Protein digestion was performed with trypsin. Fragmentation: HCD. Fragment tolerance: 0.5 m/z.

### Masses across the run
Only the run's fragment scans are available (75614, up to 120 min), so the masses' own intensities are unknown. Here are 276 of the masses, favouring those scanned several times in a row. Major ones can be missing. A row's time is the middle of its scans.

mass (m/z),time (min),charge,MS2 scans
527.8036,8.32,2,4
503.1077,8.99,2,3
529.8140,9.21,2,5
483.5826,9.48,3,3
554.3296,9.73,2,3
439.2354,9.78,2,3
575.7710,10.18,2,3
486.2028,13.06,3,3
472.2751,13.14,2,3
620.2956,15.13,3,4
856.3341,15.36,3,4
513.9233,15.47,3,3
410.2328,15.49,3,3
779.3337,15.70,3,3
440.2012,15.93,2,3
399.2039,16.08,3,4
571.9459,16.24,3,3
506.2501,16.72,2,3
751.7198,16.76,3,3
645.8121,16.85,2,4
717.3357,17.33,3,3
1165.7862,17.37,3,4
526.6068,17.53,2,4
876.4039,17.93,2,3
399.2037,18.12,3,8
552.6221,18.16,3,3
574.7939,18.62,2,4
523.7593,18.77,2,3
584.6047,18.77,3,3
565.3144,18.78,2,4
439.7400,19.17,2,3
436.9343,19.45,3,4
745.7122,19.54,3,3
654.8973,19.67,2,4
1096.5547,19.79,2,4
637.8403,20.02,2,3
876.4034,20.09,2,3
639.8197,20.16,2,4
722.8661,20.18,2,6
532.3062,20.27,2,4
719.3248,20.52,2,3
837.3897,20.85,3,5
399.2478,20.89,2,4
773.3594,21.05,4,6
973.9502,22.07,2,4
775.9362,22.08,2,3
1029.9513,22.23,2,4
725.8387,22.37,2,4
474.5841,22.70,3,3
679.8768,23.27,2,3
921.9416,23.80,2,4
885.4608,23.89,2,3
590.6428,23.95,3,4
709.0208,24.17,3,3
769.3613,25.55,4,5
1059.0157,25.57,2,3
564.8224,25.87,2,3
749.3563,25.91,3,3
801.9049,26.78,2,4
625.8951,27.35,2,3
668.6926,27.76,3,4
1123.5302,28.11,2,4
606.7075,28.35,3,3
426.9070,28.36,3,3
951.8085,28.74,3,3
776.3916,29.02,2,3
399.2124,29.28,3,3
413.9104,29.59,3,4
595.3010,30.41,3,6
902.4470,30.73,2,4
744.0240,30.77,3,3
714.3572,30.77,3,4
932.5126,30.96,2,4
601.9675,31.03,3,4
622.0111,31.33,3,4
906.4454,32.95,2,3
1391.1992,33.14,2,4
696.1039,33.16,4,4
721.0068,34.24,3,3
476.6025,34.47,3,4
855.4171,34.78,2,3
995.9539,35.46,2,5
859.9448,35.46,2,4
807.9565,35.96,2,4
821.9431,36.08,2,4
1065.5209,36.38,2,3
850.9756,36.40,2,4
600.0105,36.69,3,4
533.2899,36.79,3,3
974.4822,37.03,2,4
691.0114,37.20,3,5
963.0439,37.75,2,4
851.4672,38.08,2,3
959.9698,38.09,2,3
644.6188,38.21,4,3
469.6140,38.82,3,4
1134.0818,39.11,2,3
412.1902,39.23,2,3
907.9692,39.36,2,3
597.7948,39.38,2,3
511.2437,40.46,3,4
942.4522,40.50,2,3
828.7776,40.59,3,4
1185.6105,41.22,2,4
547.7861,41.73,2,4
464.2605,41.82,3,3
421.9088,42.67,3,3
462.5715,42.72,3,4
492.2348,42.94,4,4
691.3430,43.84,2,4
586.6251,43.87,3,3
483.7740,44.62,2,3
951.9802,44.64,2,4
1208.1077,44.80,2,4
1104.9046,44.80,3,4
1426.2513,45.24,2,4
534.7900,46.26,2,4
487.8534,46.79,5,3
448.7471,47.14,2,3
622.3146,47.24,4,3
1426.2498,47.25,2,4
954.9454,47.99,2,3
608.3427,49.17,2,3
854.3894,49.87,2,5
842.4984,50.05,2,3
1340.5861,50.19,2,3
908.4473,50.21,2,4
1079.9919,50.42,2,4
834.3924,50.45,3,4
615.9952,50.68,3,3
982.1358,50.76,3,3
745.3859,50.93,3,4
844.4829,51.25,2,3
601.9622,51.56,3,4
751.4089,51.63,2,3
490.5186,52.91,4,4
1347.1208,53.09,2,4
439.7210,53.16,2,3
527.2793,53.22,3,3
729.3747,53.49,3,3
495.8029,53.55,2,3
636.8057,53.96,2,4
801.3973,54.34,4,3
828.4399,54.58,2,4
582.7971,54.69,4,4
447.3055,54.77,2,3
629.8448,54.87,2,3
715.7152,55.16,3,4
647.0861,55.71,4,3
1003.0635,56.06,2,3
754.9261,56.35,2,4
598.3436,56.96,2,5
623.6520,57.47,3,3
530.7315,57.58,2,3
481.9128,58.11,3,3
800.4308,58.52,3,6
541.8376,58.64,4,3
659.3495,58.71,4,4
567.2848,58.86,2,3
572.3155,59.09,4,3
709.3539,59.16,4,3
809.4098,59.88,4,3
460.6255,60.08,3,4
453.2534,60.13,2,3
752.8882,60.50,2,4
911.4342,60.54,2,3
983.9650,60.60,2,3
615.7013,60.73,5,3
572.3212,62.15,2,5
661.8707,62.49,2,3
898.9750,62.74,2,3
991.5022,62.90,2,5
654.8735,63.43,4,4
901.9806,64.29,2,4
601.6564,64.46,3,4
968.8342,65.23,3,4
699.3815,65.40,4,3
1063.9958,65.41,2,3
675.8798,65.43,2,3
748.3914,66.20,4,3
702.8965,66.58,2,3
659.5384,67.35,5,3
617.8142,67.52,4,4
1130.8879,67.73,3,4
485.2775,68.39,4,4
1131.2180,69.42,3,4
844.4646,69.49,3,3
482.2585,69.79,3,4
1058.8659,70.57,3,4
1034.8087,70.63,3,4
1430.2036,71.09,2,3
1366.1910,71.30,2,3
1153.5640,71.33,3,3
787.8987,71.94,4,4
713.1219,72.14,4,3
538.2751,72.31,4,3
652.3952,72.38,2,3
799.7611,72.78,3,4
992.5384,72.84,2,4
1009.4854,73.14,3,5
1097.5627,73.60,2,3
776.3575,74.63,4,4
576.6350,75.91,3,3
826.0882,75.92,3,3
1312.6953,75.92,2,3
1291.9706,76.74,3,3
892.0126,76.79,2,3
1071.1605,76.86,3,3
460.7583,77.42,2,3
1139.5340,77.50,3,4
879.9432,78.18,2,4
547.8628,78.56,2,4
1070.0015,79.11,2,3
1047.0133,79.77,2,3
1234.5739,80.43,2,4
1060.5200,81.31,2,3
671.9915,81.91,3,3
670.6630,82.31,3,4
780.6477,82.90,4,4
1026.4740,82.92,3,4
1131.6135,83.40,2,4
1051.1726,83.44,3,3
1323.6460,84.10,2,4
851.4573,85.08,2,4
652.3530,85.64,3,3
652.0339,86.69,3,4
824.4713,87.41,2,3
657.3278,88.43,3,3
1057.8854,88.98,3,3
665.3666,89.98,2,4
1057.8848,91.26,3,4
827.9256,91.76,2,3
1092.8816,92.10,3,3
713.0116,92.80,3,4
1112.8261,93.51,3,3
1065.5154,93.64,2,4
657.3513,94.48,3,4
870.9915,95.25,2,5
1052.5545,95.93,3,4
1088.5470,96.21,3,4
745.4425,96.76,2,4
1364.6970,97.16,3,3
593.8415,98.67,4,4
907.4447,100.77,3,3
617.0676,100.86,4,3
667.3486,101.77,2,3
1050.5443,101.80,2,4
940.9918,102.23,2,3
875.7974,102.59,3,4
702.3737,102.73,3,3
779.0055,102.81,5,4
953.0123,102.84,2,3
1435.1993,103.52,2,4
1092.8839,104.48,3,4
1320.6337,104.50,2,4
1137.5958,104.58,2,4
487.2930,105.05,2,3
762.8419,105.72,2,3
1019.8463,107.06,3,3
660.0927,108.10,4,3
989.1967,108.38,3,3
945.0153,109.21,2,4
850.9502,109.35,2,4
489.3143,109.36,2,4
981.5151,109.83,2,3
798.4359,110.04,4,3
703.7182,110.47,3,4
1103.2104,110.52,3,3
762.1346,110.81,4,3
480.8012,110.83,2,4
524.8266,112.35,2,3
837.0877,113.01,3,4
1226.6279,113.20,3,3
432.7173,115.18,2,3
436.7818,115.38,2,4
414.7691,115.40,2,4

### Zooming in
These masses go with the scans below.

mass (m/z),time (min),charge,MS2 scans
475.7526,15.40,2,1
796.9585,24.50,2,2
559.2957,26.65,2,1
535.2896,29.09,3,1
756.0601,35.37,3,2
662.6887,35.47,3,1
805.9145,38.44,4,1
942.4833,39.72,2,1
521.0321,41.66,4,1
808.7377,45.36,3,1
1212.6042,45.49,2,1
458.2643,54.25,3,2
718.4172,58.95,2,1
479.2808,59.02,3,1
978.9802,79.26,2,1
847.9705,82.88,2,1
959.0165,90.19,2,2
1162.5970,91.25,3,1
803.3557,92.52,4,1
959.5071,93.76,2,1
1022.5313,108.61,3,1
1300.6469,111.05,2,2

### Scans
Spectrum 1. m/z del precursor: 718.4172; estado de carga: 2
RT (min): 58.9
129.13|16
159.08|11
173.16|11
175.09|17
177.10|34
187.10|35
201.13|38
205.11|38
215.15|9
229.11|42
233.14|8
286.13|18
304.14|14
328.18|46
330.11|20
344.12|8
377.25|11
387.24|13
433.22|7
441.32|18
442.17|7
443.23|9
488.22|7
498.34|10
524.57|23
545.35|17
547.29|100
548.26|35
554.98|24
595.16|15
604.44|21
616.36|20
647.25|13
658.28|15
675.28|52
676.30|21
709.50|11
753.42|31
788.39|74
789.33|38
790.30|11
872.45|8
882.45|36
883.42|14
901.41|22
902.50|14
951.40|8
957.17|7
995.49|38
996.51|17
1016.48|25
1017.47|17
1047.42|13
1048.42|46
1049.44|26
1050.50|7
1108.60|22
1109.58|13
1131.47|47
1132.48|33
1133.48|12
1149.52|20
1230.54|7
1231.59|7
Interpreted peaks: 175.09: y1, 201.13: a2, 229.11: b2, 328.18: b3, 377.25: y7++, 387.24: y3, 441.32: b4, 442.17: b4 iso1, 488.22: y4, 498.34: y9++, 545.35: y5, 554.98: y10++, 604.44: y11++, 616.36: y6, 709.50: precursor-H2O++, 753.42: y7, 882.45: y8, 883.42: y8 iso1, 995.49: y9, 996.51: y9 iso1, 1108.60: y10, 1109.58: y10 iso1
Rank 1: DLVILEHAGTVIR
P(correct): 0.99

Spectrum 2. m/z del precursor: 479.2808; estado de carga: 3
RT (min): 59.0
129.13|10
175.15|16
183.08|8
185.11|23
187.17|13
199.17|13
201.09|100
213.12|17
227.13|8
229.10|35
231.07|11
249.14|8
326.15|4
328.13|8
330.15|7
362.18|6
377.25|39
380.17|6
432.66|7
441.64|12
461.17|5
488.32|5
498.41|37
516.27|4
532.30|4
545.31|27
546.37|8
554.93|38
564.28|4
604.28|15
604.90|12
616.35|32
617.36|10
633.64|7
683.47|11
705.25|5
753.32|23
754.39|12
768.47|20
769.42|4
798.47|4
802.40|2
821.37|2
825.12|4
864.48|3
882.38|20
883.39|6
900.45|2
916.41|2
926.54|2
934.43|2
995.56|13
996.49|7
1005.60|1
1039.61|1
The same neutral mass as scan 1, at another charge and at about the same time. Shared peaks include scan 1's y6, y7, y7++, y8, y9, y9++, y10++ and y11++.
Interpreted peaks: 175.15: y1, 201.09: a2, 229.10: b2, 328.13: b3, 377.25: y7++, 441.64: y8++, 488.32: y4, 498.41: y9++, 516.27: b10-H2O++, 545.31: y5, 546.37: y5 iso1, 554.93: y10++, 604.28: y11++, 616.35: y6, 617.36: y6 iso1, 683.47: b6, 753.32: y7, 754.39: y7 iso1, 802.40: b7-H2O, 864.48: y8-H2O, 882.38: y8, 883.39: y8 iso1, 995.56: y9, 996.49: y9 iso1
Rank 1: DLVILEHAGTVIR
P(correct): 0.99

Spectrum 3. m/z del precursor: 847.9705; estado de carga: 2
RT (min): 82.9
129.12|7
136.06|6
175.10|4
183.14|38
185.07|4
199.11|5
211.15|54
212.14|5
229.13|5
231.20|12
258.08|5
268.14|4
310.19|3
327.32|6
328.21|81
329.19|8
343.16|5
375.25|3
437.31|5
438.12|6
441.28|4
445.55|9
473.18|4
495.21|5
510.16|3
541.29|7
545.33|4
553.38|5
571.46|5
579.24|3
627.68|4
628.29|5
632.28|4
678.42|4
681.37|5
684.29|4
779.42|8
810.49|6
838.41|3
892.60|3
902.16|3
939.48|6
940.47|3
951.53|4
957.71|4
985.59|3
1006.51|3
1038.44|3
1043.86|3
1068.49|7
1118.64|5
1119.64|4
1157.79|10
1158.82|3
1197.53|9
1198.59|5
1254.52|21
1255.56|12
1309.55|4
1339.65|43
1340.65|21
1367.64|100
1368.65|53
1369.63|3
Interpreted peaks: 231.20: y2, 328.21: y3, 441.28: y4, 553.38: b5, 681.37: b6, 810.49: b7, 939.48: b8, 940.47: b8 iso1, 1068.49: b9, 1197.53: b10, 1198.59: b10 iso1, 1254.52: b11, 1255.56: y11, 1339.65: a12, 1367.64: b12, 1368.65: y12, 1369.63: y12 iso1
Rank 1: GIRLLQEEEEGLPLV
P(correct): 0.99

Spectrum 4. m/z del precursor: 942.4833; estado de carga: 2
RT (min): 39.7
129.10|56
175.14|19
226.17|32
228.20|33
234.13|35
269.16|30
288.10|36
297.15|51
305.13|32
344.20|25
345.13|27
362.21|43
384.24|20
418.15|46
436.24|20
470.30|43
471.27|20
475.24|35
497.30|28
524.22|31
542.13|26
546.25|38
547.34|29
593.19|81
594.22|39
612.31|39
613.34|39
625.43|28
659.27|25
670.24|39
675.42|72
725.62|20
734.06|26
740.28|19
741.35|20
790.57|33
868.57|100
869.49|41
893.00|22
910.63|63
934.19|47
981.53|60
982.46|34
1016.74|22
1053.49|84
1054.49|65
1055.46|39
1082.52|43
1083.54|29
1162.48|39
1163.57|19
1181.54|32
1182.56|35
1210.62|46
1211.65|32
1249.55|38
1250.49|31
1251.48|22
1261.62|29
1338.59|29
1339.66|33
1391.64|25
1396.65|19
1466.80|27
Interpreted peaks: 305.13: y3, 384.24: b4, 418.15: y4, 497.30: b5, 546.25: y5, 612.31: b6, 734.06: b13++, 740.28: b7, 790.57: b14++, 868.57: b8, 869.49: b8 iso1, 981.53: b9, 982.46: b9 iso1, 1082.52: b10, 1083.54: b10 iso1, 1210.62: b11, 1211.65: b11 iso1, 1338.59: b12, 1466.80: b13
Rank 1: GRVAIDQQLTQQQLN(+0.98)GN
P(correct): 0.60
Other candidates: GRVAIDQQLTQQQLNGN(+0.98) 0.35
The site of the modification is ambiguous.

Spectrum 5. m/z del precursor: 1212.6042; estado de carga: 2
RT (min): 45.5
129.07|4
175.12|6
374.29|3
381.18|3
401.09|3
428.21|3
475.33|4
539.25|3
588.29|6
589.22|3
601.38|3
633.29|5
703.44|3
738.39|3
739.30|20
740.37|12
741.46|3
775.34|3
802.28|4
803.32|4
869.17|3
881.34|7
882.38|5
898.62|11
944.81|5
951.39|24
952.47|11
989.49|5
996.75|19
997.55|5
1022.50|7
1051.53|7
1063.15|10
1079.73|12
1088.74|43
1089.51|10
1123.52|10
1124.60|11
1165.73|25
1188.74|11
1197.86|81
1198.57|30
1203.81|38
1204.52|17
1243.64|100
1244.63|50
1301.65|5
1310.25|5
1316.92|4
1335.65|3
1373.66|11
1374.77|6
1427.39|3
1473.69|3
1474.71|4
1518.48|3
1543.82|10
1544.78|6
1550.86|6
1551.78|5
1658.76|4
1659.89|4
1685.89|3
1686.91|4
Interpreted peaks: 175.12: y1, 601.38: a6, 738.39: a7, 739.30: y7, 740.37: y7 iso1, 881.34: b8, 882.38: b8 iso1, 898.62: y17++, 951.39: y9, 952.47: y9 iso1, 996.75: y19++, 1022.50: y10, 1051.53: b10, 1079.73: y21-H2O++, 1088.74: y21++, 1123.52: y11, 1188.74: b11, 1203.81: precursor-H2O++, 1204.52: precursor-NH3++, 1301.65: b12, 1373.66: y13, 1473.69: b14, 1543.82: y15, 1544.78: y15 iso1, 1658.76: y16, 1659.89: y16 iso1, 1685.89: b16
Rank 1: FTPSPVHDGLHLTAPDGSSAYVR
P(correct): 0.99

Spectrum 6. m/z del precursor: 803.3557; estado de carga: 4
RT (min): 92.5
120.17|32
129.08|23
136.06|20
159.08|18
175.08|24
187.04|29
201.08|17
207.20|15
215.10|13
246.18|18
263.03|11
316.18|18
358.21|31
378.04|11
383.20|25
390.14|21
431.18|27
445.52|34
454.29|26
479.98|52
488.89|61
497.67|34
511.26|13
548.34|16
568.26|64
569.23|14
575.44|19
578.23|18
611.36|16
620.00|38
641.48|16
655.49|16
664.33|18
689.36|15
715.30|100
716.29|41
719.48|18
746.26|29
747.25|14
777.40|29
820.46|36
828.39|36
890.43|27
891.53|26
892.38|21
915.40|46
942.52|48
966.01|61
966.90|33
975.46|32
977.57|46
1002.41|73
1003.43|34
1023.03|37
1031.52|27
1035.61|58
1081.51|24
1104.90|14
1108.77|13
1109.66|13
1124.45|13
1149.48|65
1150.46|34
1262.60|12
Interpreted peaks: 120.17: immonium F, 175.08: y1, 207.20: b3++, 246.18: y2, 358.21: y6++, 383.20: y3, 390.14: b7++, 454.29: b8++, 497.67: b9++, 511.26: y4, 568.26: y5, 569.23: y5 iso1, 575.44: y10++, 664.33: b12++, 689.36: y12++, 715.30: y6, 716.29: y6 iso1, 777.40: b14-H2O++, 820.46: y14++, 828.39: y7, 915.40: y8, 942.52: y16++, 966.01: b17-H2O++, 1002.41: y9, 1003.43: y9 iso1, 1031.52: b18++, 1035.61: y18++, 1104.90: b19++, 1108.77: y19++, 1124.45: b10-NH3, 1149.48: y10, 1150.46: y10 iso1, 1262.60: y11
Rank 1: QFHHGDGQSFN(+0.98)AEDFDDIFSSIFGQHAR
P(correct): 0.90

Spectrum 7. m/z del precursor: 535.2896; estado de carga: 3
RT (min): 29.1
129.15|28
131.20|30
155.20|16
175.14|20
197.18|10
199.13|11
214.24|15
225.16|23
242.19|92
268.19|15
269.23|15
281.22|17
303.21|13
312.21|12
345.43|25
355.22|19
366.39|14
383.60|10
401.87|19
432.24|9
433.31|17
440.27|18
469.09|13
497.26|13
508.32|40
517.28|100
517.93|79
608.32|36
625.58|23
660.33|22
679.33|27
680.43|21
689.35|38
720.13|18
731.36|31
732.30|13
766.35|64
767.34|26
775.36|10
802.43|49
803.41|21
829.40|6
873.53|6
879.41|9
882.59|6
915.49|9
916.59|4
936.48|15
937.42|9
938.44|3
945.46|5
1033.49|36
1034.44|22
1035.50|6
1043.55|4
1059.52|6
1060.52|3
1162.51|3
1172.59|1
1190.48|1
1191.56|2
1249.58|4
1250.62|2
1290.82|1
Interpreted peaks: 175.14: y1, 214.24: a2, 225.16: b2-NH3, 242.19: b2, 303.21: y2, 345.43: y10+++, 355.22: b3, 383.60: y7++, 440.27: y3, 469.09: y9++, 508.32: y10-H2O++, 517.28: y10++, 608.32: y5, 625.58: y12++, 679.33: y6, 766.35: y7, 767.34: y7 iso1, 879.41: y8, 936.48: y9, 937.42: y9 iso1, 1033.49: y10, 1034.44: y10 iso1, 1162.51: y11, 1249.58: y12, 1250.62: y12 iso1
Rank 1: LQISEPGLSAAPHQR
P(correct): 0.99

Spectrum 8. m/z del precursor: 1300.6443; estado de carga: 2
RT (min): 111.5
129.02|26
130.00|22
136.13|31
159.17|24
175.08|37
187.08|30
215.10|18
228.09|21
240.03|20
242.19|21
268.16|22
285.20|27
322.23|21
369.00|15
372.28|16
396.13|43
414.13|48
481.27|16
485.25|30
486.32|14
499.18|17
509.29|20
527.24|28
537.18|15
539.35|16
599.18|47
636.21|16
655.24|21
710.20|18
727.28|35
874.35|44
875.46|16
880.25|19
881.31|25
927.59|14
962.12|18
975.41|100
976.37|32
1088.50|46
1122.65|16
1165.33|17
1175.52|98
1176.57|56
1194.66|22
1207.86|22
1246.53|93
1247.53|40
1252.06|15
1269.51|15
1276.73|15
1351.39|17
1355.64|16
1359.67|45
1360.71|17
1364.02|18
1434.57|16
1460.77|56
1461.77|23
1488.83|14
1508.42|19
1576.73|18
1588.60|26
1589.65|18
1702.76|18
Interpreted peaks: 136.13: immonium Y, 159.17: a2, 175.08: y1, 187.08: b2, 268.16: b3-H2O, 322.23: y2, 396.13: b4-H2O, 414.13: b4, 485.25: y3, 499.18: a5, 509.29: b5-H2O, 527.24: b5, 599.18: y4, 655.24: b6, 710.20: y5-NH3, 727.28: y5, 874.35: y6, 875.46: y6 iso1, 880.25: b8-H2O, 881.31: b8-NH3, 975.41: y7, 976.37: y7 iso1, 1088.50: y8, 1175.52: y9, 1176.57: y9 iso1, 1207.86: y20++, 1246.53: y10, 1247.53: y10 iso1, 1359.67: y11, 1360.71: y11 iso1, 1460.77: y12, 1461.77: y12 iso1, 1702.76: y14
Rank 1: EGVQIQNENQTLASITFQNYFR
P(correct): 0.99

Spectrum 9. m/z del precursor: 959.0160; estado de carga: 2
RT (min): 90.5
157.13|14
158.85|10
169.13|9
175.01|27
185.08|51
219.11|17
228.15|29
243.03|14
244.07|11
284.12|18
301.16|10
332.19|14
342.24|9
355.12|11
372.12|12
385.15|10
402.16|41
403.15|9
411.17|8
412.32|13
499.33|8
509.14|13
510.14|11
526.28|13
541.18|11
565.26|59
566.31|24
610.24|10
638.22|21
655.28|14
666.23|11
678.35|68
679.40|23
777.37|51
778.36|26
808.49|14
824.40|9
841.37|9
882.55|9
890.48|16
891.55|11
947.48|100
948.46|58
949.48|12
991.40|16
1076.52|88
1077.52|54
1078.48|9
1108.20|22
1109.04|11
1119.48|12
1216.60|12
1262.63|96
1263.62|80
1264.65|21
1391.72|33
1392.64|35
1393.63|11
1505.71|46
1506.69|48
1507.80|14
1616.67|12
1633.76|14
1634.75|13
Interpreted peaks: 157.13: a2 or y1-H2O, 175.01: y1, 185.08: b2, 284.12: b3, 385.15: y4-NH3, 402.16: y4, 403.15: y4 iso1, 412.32: b4, 509.14: b5-NH3, 526.28: b5, 565.26: y5, 566.31: y5 iso1, 638.22: b6-NH3, 655.28: b6, 678.35: y6, 679.40: y6 iso1, 777.37: y7, 778.36: y7 iso1, 808.49: y14-H2O++, 824.40: b7-NH3, 841.37: b7, 890.48: y8, 891.55: y8 iso1, 947.48: y9, 948.46: y9 iso1, 1076.52: y10, 1077.52: y10 iso1, 1262.63: y11, 1263.62: y11 iso1, 1391.72: y12, 1392.64: y12 iso1, 1505.71: y13, 1506.69: y13 iso1, 1633.76: y14, 1634.75: y14 iso1
Rank 1: LAVQNEWEGLVIYGAVR
P(correct): 0.99

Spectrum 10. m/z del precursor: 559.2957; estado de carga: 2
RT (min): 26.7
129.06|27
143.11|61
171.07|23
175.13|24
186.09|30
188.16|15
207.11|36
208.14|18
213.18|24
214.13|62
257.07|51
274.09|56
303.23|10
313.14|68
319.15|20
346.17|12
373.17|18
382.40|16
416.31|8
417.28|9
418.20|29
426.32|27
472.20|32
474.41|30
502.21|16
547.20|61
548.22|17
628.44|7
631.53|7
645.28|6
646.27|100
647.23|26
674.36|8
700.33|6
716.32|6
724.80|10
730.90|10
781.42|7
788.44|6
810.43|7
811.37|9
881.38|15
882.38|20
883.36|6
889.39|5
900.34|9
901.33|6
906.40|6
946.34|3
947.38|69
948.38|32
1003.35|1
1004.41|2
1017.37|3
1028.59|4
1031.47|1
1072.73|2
Interpreted peaks: 175.13: y1, 274.09: y4++, 303.23: y2, 418.20: y3, 472.20: b4, 547.20: y4, 548.22: y4 iso1, 628.44: y5-H2O, 646.27: y5, 647.23: y5 iso1, 700.33: b6, 889.39: y7, 1004.41: y8
Rank 1: IDKDVEDKR
P(correct): 0.99

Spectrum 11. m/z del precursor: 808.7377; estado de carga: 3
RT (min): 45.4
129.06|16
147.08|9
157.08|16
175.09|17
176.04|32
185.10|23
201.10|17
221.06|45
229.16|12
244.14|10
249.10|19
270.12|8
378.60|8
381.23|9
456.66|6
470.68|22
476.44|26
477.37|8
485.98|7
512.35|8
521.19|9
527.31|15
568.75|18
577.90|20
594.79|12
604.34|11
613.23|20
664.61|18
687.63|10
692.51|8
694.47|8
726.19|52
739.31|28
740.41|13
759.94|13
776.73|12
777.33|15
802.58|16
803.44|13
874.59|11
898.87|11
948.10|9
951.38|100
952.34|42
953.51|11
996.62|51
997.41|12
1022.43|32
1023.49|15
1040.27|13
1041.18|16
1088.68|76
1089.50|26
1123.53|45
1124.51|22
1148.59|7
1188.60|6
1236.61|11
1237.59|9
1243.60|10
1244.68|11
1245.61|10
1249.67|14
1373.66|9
The same neutral mass as scan 5, at another charge and at about the same time. Recurring here: that scan's y7, y9, y10, y11, y13, y17++, y19++ and y21++.
Interpreted peaks: 157.08: y1-H2O, 175.09: y1, 221.06: a2, 249.10: b2, 476.44: y9++, 594.79: b11++, 726.19: y21+++, 739.31: y7, 740.41: y7 iso1, 759.94: y22+++, 898.87: y17++, 948.10: y18++, 951.38: y9, 952.34: y9 iso1, 996.62: y19++, 1022.43: y10, 1040.27: y20++, 1088.68: y21++, 1123.53: y11, 1124.51: y11 iso1, 1188.60: b11, 1236.61: y12, 1237.59: y12 iso1, 1373.66: y13
Rank 1: FTPSPVHDGLHLTAPDGSSAYVR
P(correct): 0.99

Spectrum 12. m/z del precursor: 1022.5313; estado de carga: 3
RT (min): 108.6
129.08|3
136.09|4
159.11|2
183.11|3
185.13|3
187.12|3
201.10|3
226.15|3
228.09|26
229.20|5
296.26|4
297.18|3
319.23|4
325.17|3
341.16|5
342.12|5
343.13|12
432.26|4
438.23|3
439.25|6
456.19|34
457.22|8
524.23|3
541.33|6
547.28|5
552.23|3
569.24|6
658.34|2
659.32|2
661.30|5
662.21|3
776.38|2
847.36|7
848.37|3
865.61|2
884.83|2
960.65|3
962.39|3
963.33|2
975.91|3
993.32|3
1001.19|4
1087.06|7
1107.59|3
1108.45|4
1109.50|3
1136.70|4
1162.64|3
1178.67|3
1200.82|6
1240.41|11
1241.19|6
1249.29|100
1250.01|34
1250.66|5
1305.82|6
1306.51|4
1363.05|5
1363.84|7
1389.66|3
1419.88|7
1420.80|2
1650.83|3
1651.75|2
Interpreted peaks: 129.08: y1-H2O, 201.10: y2-NH3, 228.09: b2, 319.23: y3, 341.16: b3, 432.26: y4, 438.23: b4-H2O, 439.25: b4-NH3, 456.19: b4, 457.22: b4 iso1, 541.33: a5, 547.28: y5, 552.23: b5-NH3, 569.24: b5, 661.30: y6, 662.21: y6 iso1, 847.36: y8, 848.37: y8 iso1, 962.39: y9, 1087.06: y21++, 1162.64: y11, 1240.41: y25-H2O++ or y25-NH3++, 1249.29: y25++, 1305.82: y26++, 1363.05: y27++, 1389.66: y14, 1419.88: y28++
Rank 1: INLDIPGAVAQALREDLGGTVDAN(+0.98)NDITAK
P(correct): 0.55
Other candidates: INLDIPGAVAQALREDLGGTVDANN(+0.98)DITAK 0.45
The site of the modification is ambiguous.

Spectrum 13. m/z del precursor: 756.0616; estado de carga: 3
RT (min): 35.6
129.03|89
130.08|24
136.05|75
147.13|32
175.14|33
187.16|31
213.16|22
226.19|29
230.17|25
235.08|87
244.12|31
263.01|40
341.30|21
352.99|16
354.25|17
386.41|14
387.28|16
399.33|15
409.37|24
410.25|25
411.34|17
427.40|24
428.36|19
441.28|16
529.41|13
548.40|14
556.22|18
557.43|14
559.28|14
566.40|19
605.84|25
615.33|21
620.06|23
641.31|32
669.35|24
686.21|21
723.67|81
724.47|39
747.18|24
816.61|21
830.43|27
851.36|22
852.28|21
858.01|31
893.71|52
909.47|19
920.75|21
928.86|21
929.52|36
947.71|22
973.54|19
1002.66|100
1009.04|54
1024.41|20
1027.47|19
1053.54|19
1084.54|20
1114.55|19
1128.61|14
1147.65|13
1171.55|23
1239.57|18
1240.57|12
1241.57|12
Interpreted peaks: 129.03: y1-H2O, 136.05: immonium Y, 147.13: y1, 226.19: y2-H2O, 235.08: a2, 244.12: y2, 263.01: b2, 354.25: y3-H2O, 410.25: b3, 858.01: y15++, 893.71: y16++, 928.86: y17++, 1002.66: y18++, 1084.54: y19++, 1128.61: y10, 1241.57: y11
Rank 1: VYFAADEQTLLKN(+0.98)GNQTKPK
P(correct): 0.65
Other candidates: VYFAADEQTLLKNGN(+0.98)QTKPK 0.20; VYFAADEQTLLKNGNQ(+0.98)TKPK 0.10
The site of the modification is ambiguous.

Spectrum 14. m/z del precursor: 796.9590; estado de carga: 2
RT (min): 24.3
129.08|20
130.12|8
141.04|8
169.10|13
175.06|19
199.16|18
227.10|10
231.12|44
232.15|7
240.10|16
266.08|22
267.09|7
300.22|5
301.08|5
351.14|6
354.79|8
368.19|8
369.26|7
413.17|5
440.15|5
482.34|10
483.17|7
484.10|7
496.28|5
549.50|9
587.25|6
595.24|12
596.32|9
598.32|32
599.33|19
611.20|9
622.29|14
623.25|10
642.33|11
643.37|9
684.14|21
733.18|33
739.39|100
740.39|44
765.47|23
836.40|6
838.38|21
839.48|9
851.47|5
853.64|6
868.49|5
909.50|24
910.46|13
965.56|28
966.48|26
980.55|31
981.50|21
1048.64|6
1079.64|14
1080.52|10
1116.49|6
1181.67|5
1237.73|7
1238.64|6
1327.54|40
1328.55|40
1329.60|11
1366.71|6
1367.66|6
Interpreted peaks: 129.08: y1-H2O, 199.16: a2, 227.10: b2, 413.17: b4, 496.28: b5-H2O, 595.24: b6-H2O, 642.33: y6, 684.14: y14++, 739.39: y7, 740.39: y7 iso1, 836.40: b9-H2O, 838.38: y8, 839.48: y8 iso1, 909.50: y9, 910.46: y9 iso1, 980.55: y10, 981.50: y10 iso1, 1048.64: b11, 1079.64: y11, 1080.52: y11 iso1, 1237.73: y13, 1238.64: y13 iso1, 1366.71: y14, 1367.66: y14 iso1
Rank 1: LIEGTVAAVPPQGGRK
P(correct): 0.99

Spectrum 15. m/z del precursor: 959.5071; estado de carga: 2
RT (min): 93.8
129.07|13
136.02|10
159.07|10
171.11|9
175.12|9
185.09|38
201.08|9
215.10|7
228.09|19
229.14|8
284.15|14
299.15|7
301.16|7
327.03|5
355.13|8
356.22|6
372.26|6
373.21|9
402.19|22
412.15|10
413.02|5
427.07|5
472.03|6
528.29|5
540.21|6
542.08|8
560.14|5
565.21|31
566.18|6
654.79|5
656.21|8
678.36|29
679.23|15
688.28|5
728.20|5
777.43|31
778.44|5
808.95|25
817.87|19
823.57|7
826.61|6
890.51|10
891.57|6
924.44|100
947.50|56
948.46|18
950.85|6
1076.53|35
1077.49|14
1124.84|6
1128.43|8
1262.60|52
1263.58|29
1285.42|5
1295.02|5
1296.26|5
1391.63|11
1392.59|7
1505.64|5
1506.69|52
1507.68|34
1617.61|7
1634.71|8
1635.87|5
Compared with scan 9, this peptide measures about 0.98 Da heavier. Recurring here: scan 9's y5, y6, y7, y8, y9, y10, y11 and y12.
Interpreted peaks: 136.02: immonium Y, 159.07: immonium W, 175.12: y1, 185.09: b2, 284.15: b3, 402.19: y4, 412.15: b4, 565.21: y5, 566.18: y5 iso1, 656.21: b6, 678.36: y6, 679.23: y6 iso1, 777.43: y7, 778.44: y7 iso1, 808.95: y14-H2O++, 817.87: y14++, 890.51: y8, 891.57: y8 iso1, 947.50: y9, 948.46: y9 iso1, 1076.53: y10, 1077.49: y10 iso1, 1262.60: y11, 1263.58: y11 iso1, 1391.63: y12, 1392.59: y12 iso1, 1506.69: y13, 1507.68: y13 iso1, 1634.71: y14, 1635.87: y14 iso1
Rank 1: LAVQN(+0.98)EWEGLVIYGAVR
P(correct): 0.90
Other candidates: LAVQ(+0.98)NEWEGLVIYGAVR 0.05
The site of the modification is ambiguous.

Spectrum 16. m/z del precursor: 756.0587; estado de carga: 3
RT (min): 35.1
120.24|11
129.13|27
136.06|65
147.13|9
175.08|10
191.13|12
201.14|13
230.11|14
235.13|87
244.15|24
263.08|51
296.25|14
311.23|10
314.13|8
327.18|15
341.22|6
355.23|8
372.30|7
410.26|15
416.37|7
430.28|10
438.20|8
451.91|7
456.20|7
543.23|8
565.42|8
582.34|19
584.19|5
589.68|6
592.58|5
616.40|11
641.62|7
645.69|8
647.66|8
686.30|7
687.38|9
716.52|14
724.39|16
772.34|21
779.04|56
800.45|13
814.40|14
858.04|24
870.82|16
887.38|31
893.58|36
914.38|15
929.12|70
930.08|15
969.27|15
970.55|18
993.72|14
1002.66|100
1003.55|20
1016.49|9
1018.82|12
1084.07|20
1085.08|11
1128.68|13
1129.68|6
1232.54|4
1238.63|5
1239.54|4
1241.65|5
Interpreted peaks: 129.13: y1-H2O, 136.06: immonium Y, 147.13: y1, 235.13: a2, 244.15: y2, 263.08: b2, 355.23: y3-NH3, 372.30: y3, 410.26: b3, 456.20: y4-NH3, 772.34: y7, 800.45: y14++, 858.04: y15++, 887.38: y8, 893.58: y16++, 929.12: y17++, 1002.66: y18++, 1084.07: y19++, 1128.68: y10, 1129.68: y10 iso1, 1241.65: y11
Rank 1: VYFAADEQTLLKN(+0.98)GNQTKPK
P(correct): 0.90
Other candidates: VYFAADEQTLLKNGN(+0.98)QTKPK 0.05
The site of the modification is ambiguous.

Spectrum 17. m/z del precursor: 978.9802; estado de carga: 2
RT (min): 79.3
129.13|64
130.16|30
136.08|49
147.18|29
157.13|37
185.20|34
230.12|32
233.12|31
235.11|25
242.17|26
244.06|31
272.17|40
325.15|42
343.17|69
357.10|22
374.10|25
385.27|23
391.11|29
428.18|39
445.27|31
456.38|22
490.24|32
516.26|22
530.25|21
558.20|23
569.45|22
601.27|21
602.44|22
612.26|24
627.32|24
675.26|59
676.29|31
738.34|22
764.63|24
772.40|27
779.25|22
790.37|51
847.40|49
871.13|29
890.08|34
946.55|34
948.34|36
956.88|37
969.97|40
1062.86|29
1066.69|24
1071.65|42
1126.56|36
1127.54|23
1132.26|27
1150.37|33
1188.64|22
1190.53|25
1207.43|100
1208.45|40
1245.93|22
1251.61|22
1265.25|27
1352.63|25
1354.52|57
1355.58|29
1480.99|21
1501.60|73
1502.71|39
Interpreted peaks: 129.13: y1-H2O, 147.18: y1, 157.13: a2, 185.20: b2, 325.15: b4-H2O, 343.17: b4, 428.18: a5 or y4-NH3, 445.27: y4, 456.38: b5, 675.26: y6, 676.29: y6 iso1, 772.40: y7-H2O, 779.25: a8, 790.37: y7, 847.40: y8, 948.34: y9, 969.97: precursor-H2O++, 1150.37: y11, 1190.53: y12-NH3, 1207.43: y12, 1208.45: y12 iso1, 1354.52: y13, 1355.58: y13 iso1, 1501.60: y14, 1502.71: y14 iso1
Rank 1: AITGIFFGSDTGN(+0.98)TENIAK
P(correct): 0.90

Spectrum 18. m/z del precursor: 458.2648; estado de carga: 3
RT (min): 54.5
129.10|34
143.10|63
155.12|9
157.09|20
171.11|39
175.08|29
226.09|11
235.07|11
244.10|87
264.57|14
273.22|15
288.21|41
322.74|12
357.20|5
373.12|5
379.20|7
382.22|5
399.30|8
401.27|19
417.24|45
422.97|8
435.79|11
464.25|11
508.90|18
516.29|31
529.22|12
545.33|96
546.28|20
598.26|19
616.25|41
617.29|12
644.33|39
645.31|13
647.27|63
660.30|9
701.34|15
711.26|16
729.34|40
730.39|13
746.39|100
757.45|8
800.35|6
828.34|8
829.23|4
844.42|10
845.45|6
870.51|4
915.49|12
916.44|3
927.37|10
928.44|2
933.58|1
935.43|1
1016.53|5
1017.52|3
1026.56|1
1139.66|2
Interpreted peaks: 157.09: y1-H2O, 175.08: y1, 226.09: b2-H2O, 244.10: b2, 273.22: y4++, 288.21: y2, 322.74: y5++, 357.20: b3, 379.20: y6++, 399.30: y3-H2O, 417.24: y3, 422.97: y7++, 508.90: y9++, 529.22: b5, 545.33: y4, 546.28: y4 iso1, 598.26: b6-H2O, 616.25: b6, 617.29: b6 iso1, 644.33: y5, 645.31: y5 iso1, 729.34: b7, 730.39: b7 iso1, 757.45: y6, 828.34: b8, 829.23: b8 iso1, 844.42: y7, 845.45: y7 iso1, 915.49: y8, 916.44: y8 iso1, 1016.53: y9, 1017.52: y9 iso1
Rank 1: (+43.01)-AEITASLVKELR
P(correct): 0.85

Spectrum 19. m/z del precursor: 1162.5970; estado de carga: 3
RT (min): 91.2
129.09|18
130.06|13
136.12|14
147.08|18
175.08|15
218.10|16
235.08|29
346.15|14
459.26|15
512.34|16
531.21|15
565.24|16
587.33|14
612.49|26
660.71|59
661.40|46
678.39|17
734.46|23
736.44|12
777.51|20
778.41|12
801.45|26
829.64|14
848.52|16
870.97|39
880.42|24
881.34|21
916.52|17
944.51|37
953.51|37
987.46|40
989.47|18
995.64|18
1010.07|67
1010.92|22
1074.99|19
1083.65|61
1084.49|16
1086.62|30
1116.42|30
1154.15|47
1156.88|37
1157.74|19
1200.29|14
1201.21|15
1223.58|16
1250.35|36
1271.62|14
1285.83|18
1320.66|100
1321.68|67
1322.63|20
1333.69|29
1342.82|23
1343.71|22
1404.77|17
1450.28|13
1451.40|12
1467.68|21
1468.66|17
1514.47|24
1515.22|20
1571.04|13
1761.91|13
Interpreted peaks: 129.09: y1-H2O, 136.12: immonium Y, 147.08: y1, 218.10: y2, 346.15: y3, 459.26: y4, 512.34: y5-H2O, 587.33: y6, 612.49: y12++, 660.71: y13++ or b5, 734.46: y14++, 736.44: b12++, 801.45: y8, 829.64: b14++, 870.97: b15-H2O++, 880.42: b15++, 916.52: y9, 944.51: b16-H2O++, 953.51: b16++, 987.46: y10, 1010.07: b17++ or b27+++, 1074.99: b18-NH3++ or b18-H2O++, 1083.65: b18++, 1086.62: y11, 1156.88: precursor-H2O+++, 1223.58: y12, 1250.35: b21++, 1271.62: b10, 1285.83: b22++, 1320.66: y13, 1321.68: y13 iso1, 1342.82: b11, 1343.71: b11 iso1, 1404.77: y26-H2O++, 1450.28: b25++, 1467.68: y14, 1468.66: y14 iso1, 1514.47: b27++, 1571.04: b28++
Rank 1: KLFDRYYGEVAEEGTFLFPHVADTLGALQAK
P(correct): 0.99

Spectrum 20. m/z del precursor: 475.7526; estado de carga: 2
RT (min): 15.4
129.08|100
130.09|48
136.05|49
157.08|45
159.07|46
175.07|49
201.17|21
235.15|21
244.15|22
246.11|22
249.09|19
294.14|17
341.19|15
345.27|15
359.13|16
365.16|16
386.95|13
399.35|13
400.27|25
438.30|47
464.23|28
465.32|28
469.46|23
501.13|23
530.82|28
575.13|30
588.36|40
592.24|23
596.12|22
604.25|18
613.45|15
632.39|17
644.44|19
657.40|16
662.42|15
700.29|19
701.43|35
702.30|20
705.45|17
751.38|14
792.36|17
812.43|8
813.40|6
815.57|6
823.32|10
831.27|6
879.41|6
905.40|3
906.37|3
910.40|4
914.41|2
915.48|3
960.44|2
Interpreted peaks: 129.08: y1-H2O, 159.07: b2, 246.11: b3, 294.14: y2, 341.19: b4-H2O, 359.13: b4, 464.23: y4, 592.24: y5, 657.40: b7, 705.45: y6, 792.36: y7, 879.41: y8
Rank 1: ASSIQGIM(+15.99)K
P(correct): 0.99

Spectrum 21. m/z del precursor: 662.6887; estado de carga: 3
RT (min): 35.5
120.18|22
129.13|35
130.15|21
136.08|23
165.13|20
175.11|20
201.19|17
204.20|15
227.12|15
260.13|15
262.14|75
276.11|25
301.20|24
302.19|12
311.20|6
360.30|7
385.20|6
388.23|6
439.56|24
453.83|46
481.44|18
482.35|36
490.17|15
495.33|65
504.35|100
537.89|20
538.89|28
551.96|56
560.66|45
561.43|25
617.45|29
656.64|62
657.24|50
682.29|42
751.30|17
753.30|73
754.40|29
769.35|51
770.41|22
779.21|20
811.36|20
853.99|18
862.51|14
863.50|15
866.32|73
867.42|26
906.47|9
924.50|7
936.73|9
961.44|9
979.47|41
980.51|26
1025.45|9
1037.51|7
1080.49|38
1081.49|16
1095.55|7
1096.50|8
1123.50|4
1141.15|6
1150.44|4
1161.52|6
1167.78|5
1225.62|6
Interpreted peaks: 120.18: immonium F, 175.11: y1, 262.14: y2, 385.20: b8++, 453.83: b9++, 481.44: y9-H2O++, 490.17: y9++, 495.33: b10-H2O++, 504.35: b10++, 551.96: b11-H2O++, 560.66: b11++, 617.45: b12++, 656.64: precursor-H2O+++, 682.29: y6, 753.30: y7, 754.40: y7 iso1, 769.35: b8, 770.41: b8 iso1, 853.99: b17-H2O++, 866.32: y8, 867.42: y8 iso1, 906.47: b9 or b18++, 961.44: y9-H2O, 979.47: y9, 980.51: y9 iso1, 1080.49: y10, 1081.49: y10 iso1
Rank 1: ARQAGIATHTLIASAFDSR
P(correct): 0.90

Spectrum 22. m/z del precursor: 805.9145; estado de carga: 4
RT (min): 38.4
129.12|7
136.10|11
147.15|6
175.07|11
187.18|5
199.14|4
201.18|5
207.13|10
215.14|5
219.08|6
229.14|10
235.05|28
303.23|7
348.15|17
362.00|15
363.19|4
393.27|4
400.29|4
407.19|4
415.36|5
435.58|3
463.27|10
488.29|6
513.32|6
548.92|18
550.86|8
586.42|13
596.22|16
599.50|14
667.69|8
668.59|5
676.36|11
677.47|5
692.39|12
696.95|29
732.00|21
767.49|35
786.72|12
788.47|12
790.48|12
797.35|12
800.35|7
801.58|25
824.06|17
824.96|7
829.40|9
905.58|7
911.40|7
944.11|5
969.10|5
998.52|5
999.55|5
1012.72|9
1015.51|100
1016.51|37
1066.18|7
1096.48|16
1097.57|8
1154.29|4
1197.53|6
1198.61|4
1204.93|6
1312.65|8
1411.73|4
Interpreted peaks: 136.10: immonium Y, 175.07: y1, 303.23: y2, 407.19: b3, 488.29: b4-H2O, 548.92: y9++, 550.86: b10++, 586.42: b11++, 599.50: y10++, 667.69: b12++, 676.36: b6, 677.47: b6 iso1, 692.39: y5, 732.00: b13++, 767.49: b14++, 801.58: precursor-H2O++++, 824.06: b15++, 829.40: y6, 905.58: b16++, 944.11: y16++, 1012.72: b18++, 1015.51: a9, 1096.48: y9, 1097.57: y9 iso1, 1154.29: y20++, 1197.53: y10, 1198.61: y10 iso1, 1312.65: y11, 1411.73: y12
Rank 1: HRIVGIHTEGAYQAIYVDTPGLHMEEKR
P(correct): 0.99

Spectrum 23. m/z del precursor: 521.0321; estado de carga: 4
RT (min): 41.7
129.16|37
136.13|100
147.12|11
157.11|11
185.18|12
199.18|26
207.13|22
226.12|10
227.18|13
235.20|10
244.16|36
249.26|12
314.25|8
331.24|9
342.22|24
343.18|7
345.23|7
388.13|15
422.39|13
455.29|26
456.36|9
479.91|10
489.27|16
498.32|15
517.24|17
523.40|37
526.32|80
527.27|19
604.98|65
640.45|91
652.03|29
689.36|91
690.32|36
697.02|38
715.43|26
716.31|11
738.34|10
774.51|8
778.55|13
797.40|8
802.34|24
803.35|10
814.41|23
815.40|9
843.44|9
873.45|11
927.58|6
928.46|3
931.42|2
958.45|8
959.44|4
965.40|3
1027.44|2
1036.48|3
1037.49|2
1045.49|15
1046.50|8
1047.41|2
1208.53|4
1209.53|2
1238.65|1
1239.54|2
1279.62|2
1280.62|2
Interpreted peaks: 129.16: a1 or y1-H2O, 136.13: immonium Y, 147.12: y1, 226.12: y2-H2O, 227.18: y2-NH3, 244.16: y2, 331.24: y3, 342.22: b3, 345.23: b6++, 388.13: y4, 422.39: y8++, 455.29: b4, 456.36: b4 iso1, 479.91: y9++, 489.27: b13+++, 498.32: a5, 517.24: y5, 523.40: y10++, 526.32: b5, 527.27: b5 iso1, 604.98: y11++, 640.45: y12++, 689.36: b6, 690.32: b6 iso1, 697.02: y13++, 715.43: y7, 716.31: y7 iso1, 778.55: y14++, 802.34: b7, 803.35: b7 iso1, 814.41: y15++, 843.44: y8, 873.45: b8, 958.45: y9, 959.44: y9 iso1, 1027.44: y10-H2O, 1036.48: b9, 1037.49: b9 iso1, 1045.49: y10, 1046.50: y10 iso1, 1208.53: y11, 1209.53: y11 iso1, 1238.65: b11, 1279.62: y12
Rank 1: RNALAYLAYSDKVVEGSPK
P(correct): 0.99

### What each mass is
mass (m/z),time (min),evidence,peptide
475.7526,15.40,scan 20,ASSIQGIM(+15.99)K
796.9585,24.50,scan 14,LIEGTVAAVPPQGGRK
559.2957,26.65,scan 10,IDKDVEDKR
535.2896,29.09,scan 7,LQISEPGLSAAPHQR
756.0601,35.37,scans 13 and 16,VYFAADEQTLLKN(+0.98)GNQTKPK (site uncertain)
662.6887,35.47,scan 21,ARQAGIATHTLIASAFDSR
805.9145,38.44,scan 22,HRIVGIHTEGAYQAIYVDTPGLHMEEKR
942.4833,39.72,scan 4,GRVAIDQQLTQQQLN(+0.98)GN (site uncertain)
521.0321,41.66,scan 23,RNALAYLAYSDKVVEGSPK
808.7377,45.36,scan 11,FTPSPVHDGLHLTAPDGSSAYVR
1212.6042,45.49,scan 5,FTPSPVHDGLHLTAPDGSSAYVR
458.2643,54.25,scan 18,(+43.01)-AEITASLVKELR
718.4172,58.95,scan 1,DLVILEHAGTVIR
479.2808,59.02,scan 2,DLVILEHAGTVIR
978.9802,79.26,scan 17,AITGIFFGSDTGN(+0.98)TENIAK
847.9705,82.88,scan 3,GIRLLQEEEEGLPLV
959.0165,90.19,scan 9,LAVQNEWEGLVIYGAVR
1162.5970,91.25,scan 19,KLFDRYYGEVAEEGTFLFPHVADTLGALQAK
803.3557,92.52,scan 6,QFHHGDGQSFN(+0.98)AEDFDDIFSSIFGQHAR
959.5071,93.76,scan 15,LAVQN(+0.98)EWEGLVIYGAVR (site uncertain)
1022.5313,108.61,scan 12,INLDIPGAVAQALREDLGGTVDAN(+0.98)NDITAK (site uncertain)
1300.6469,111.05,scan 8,EGVQIQNENQTLASITFQNYFR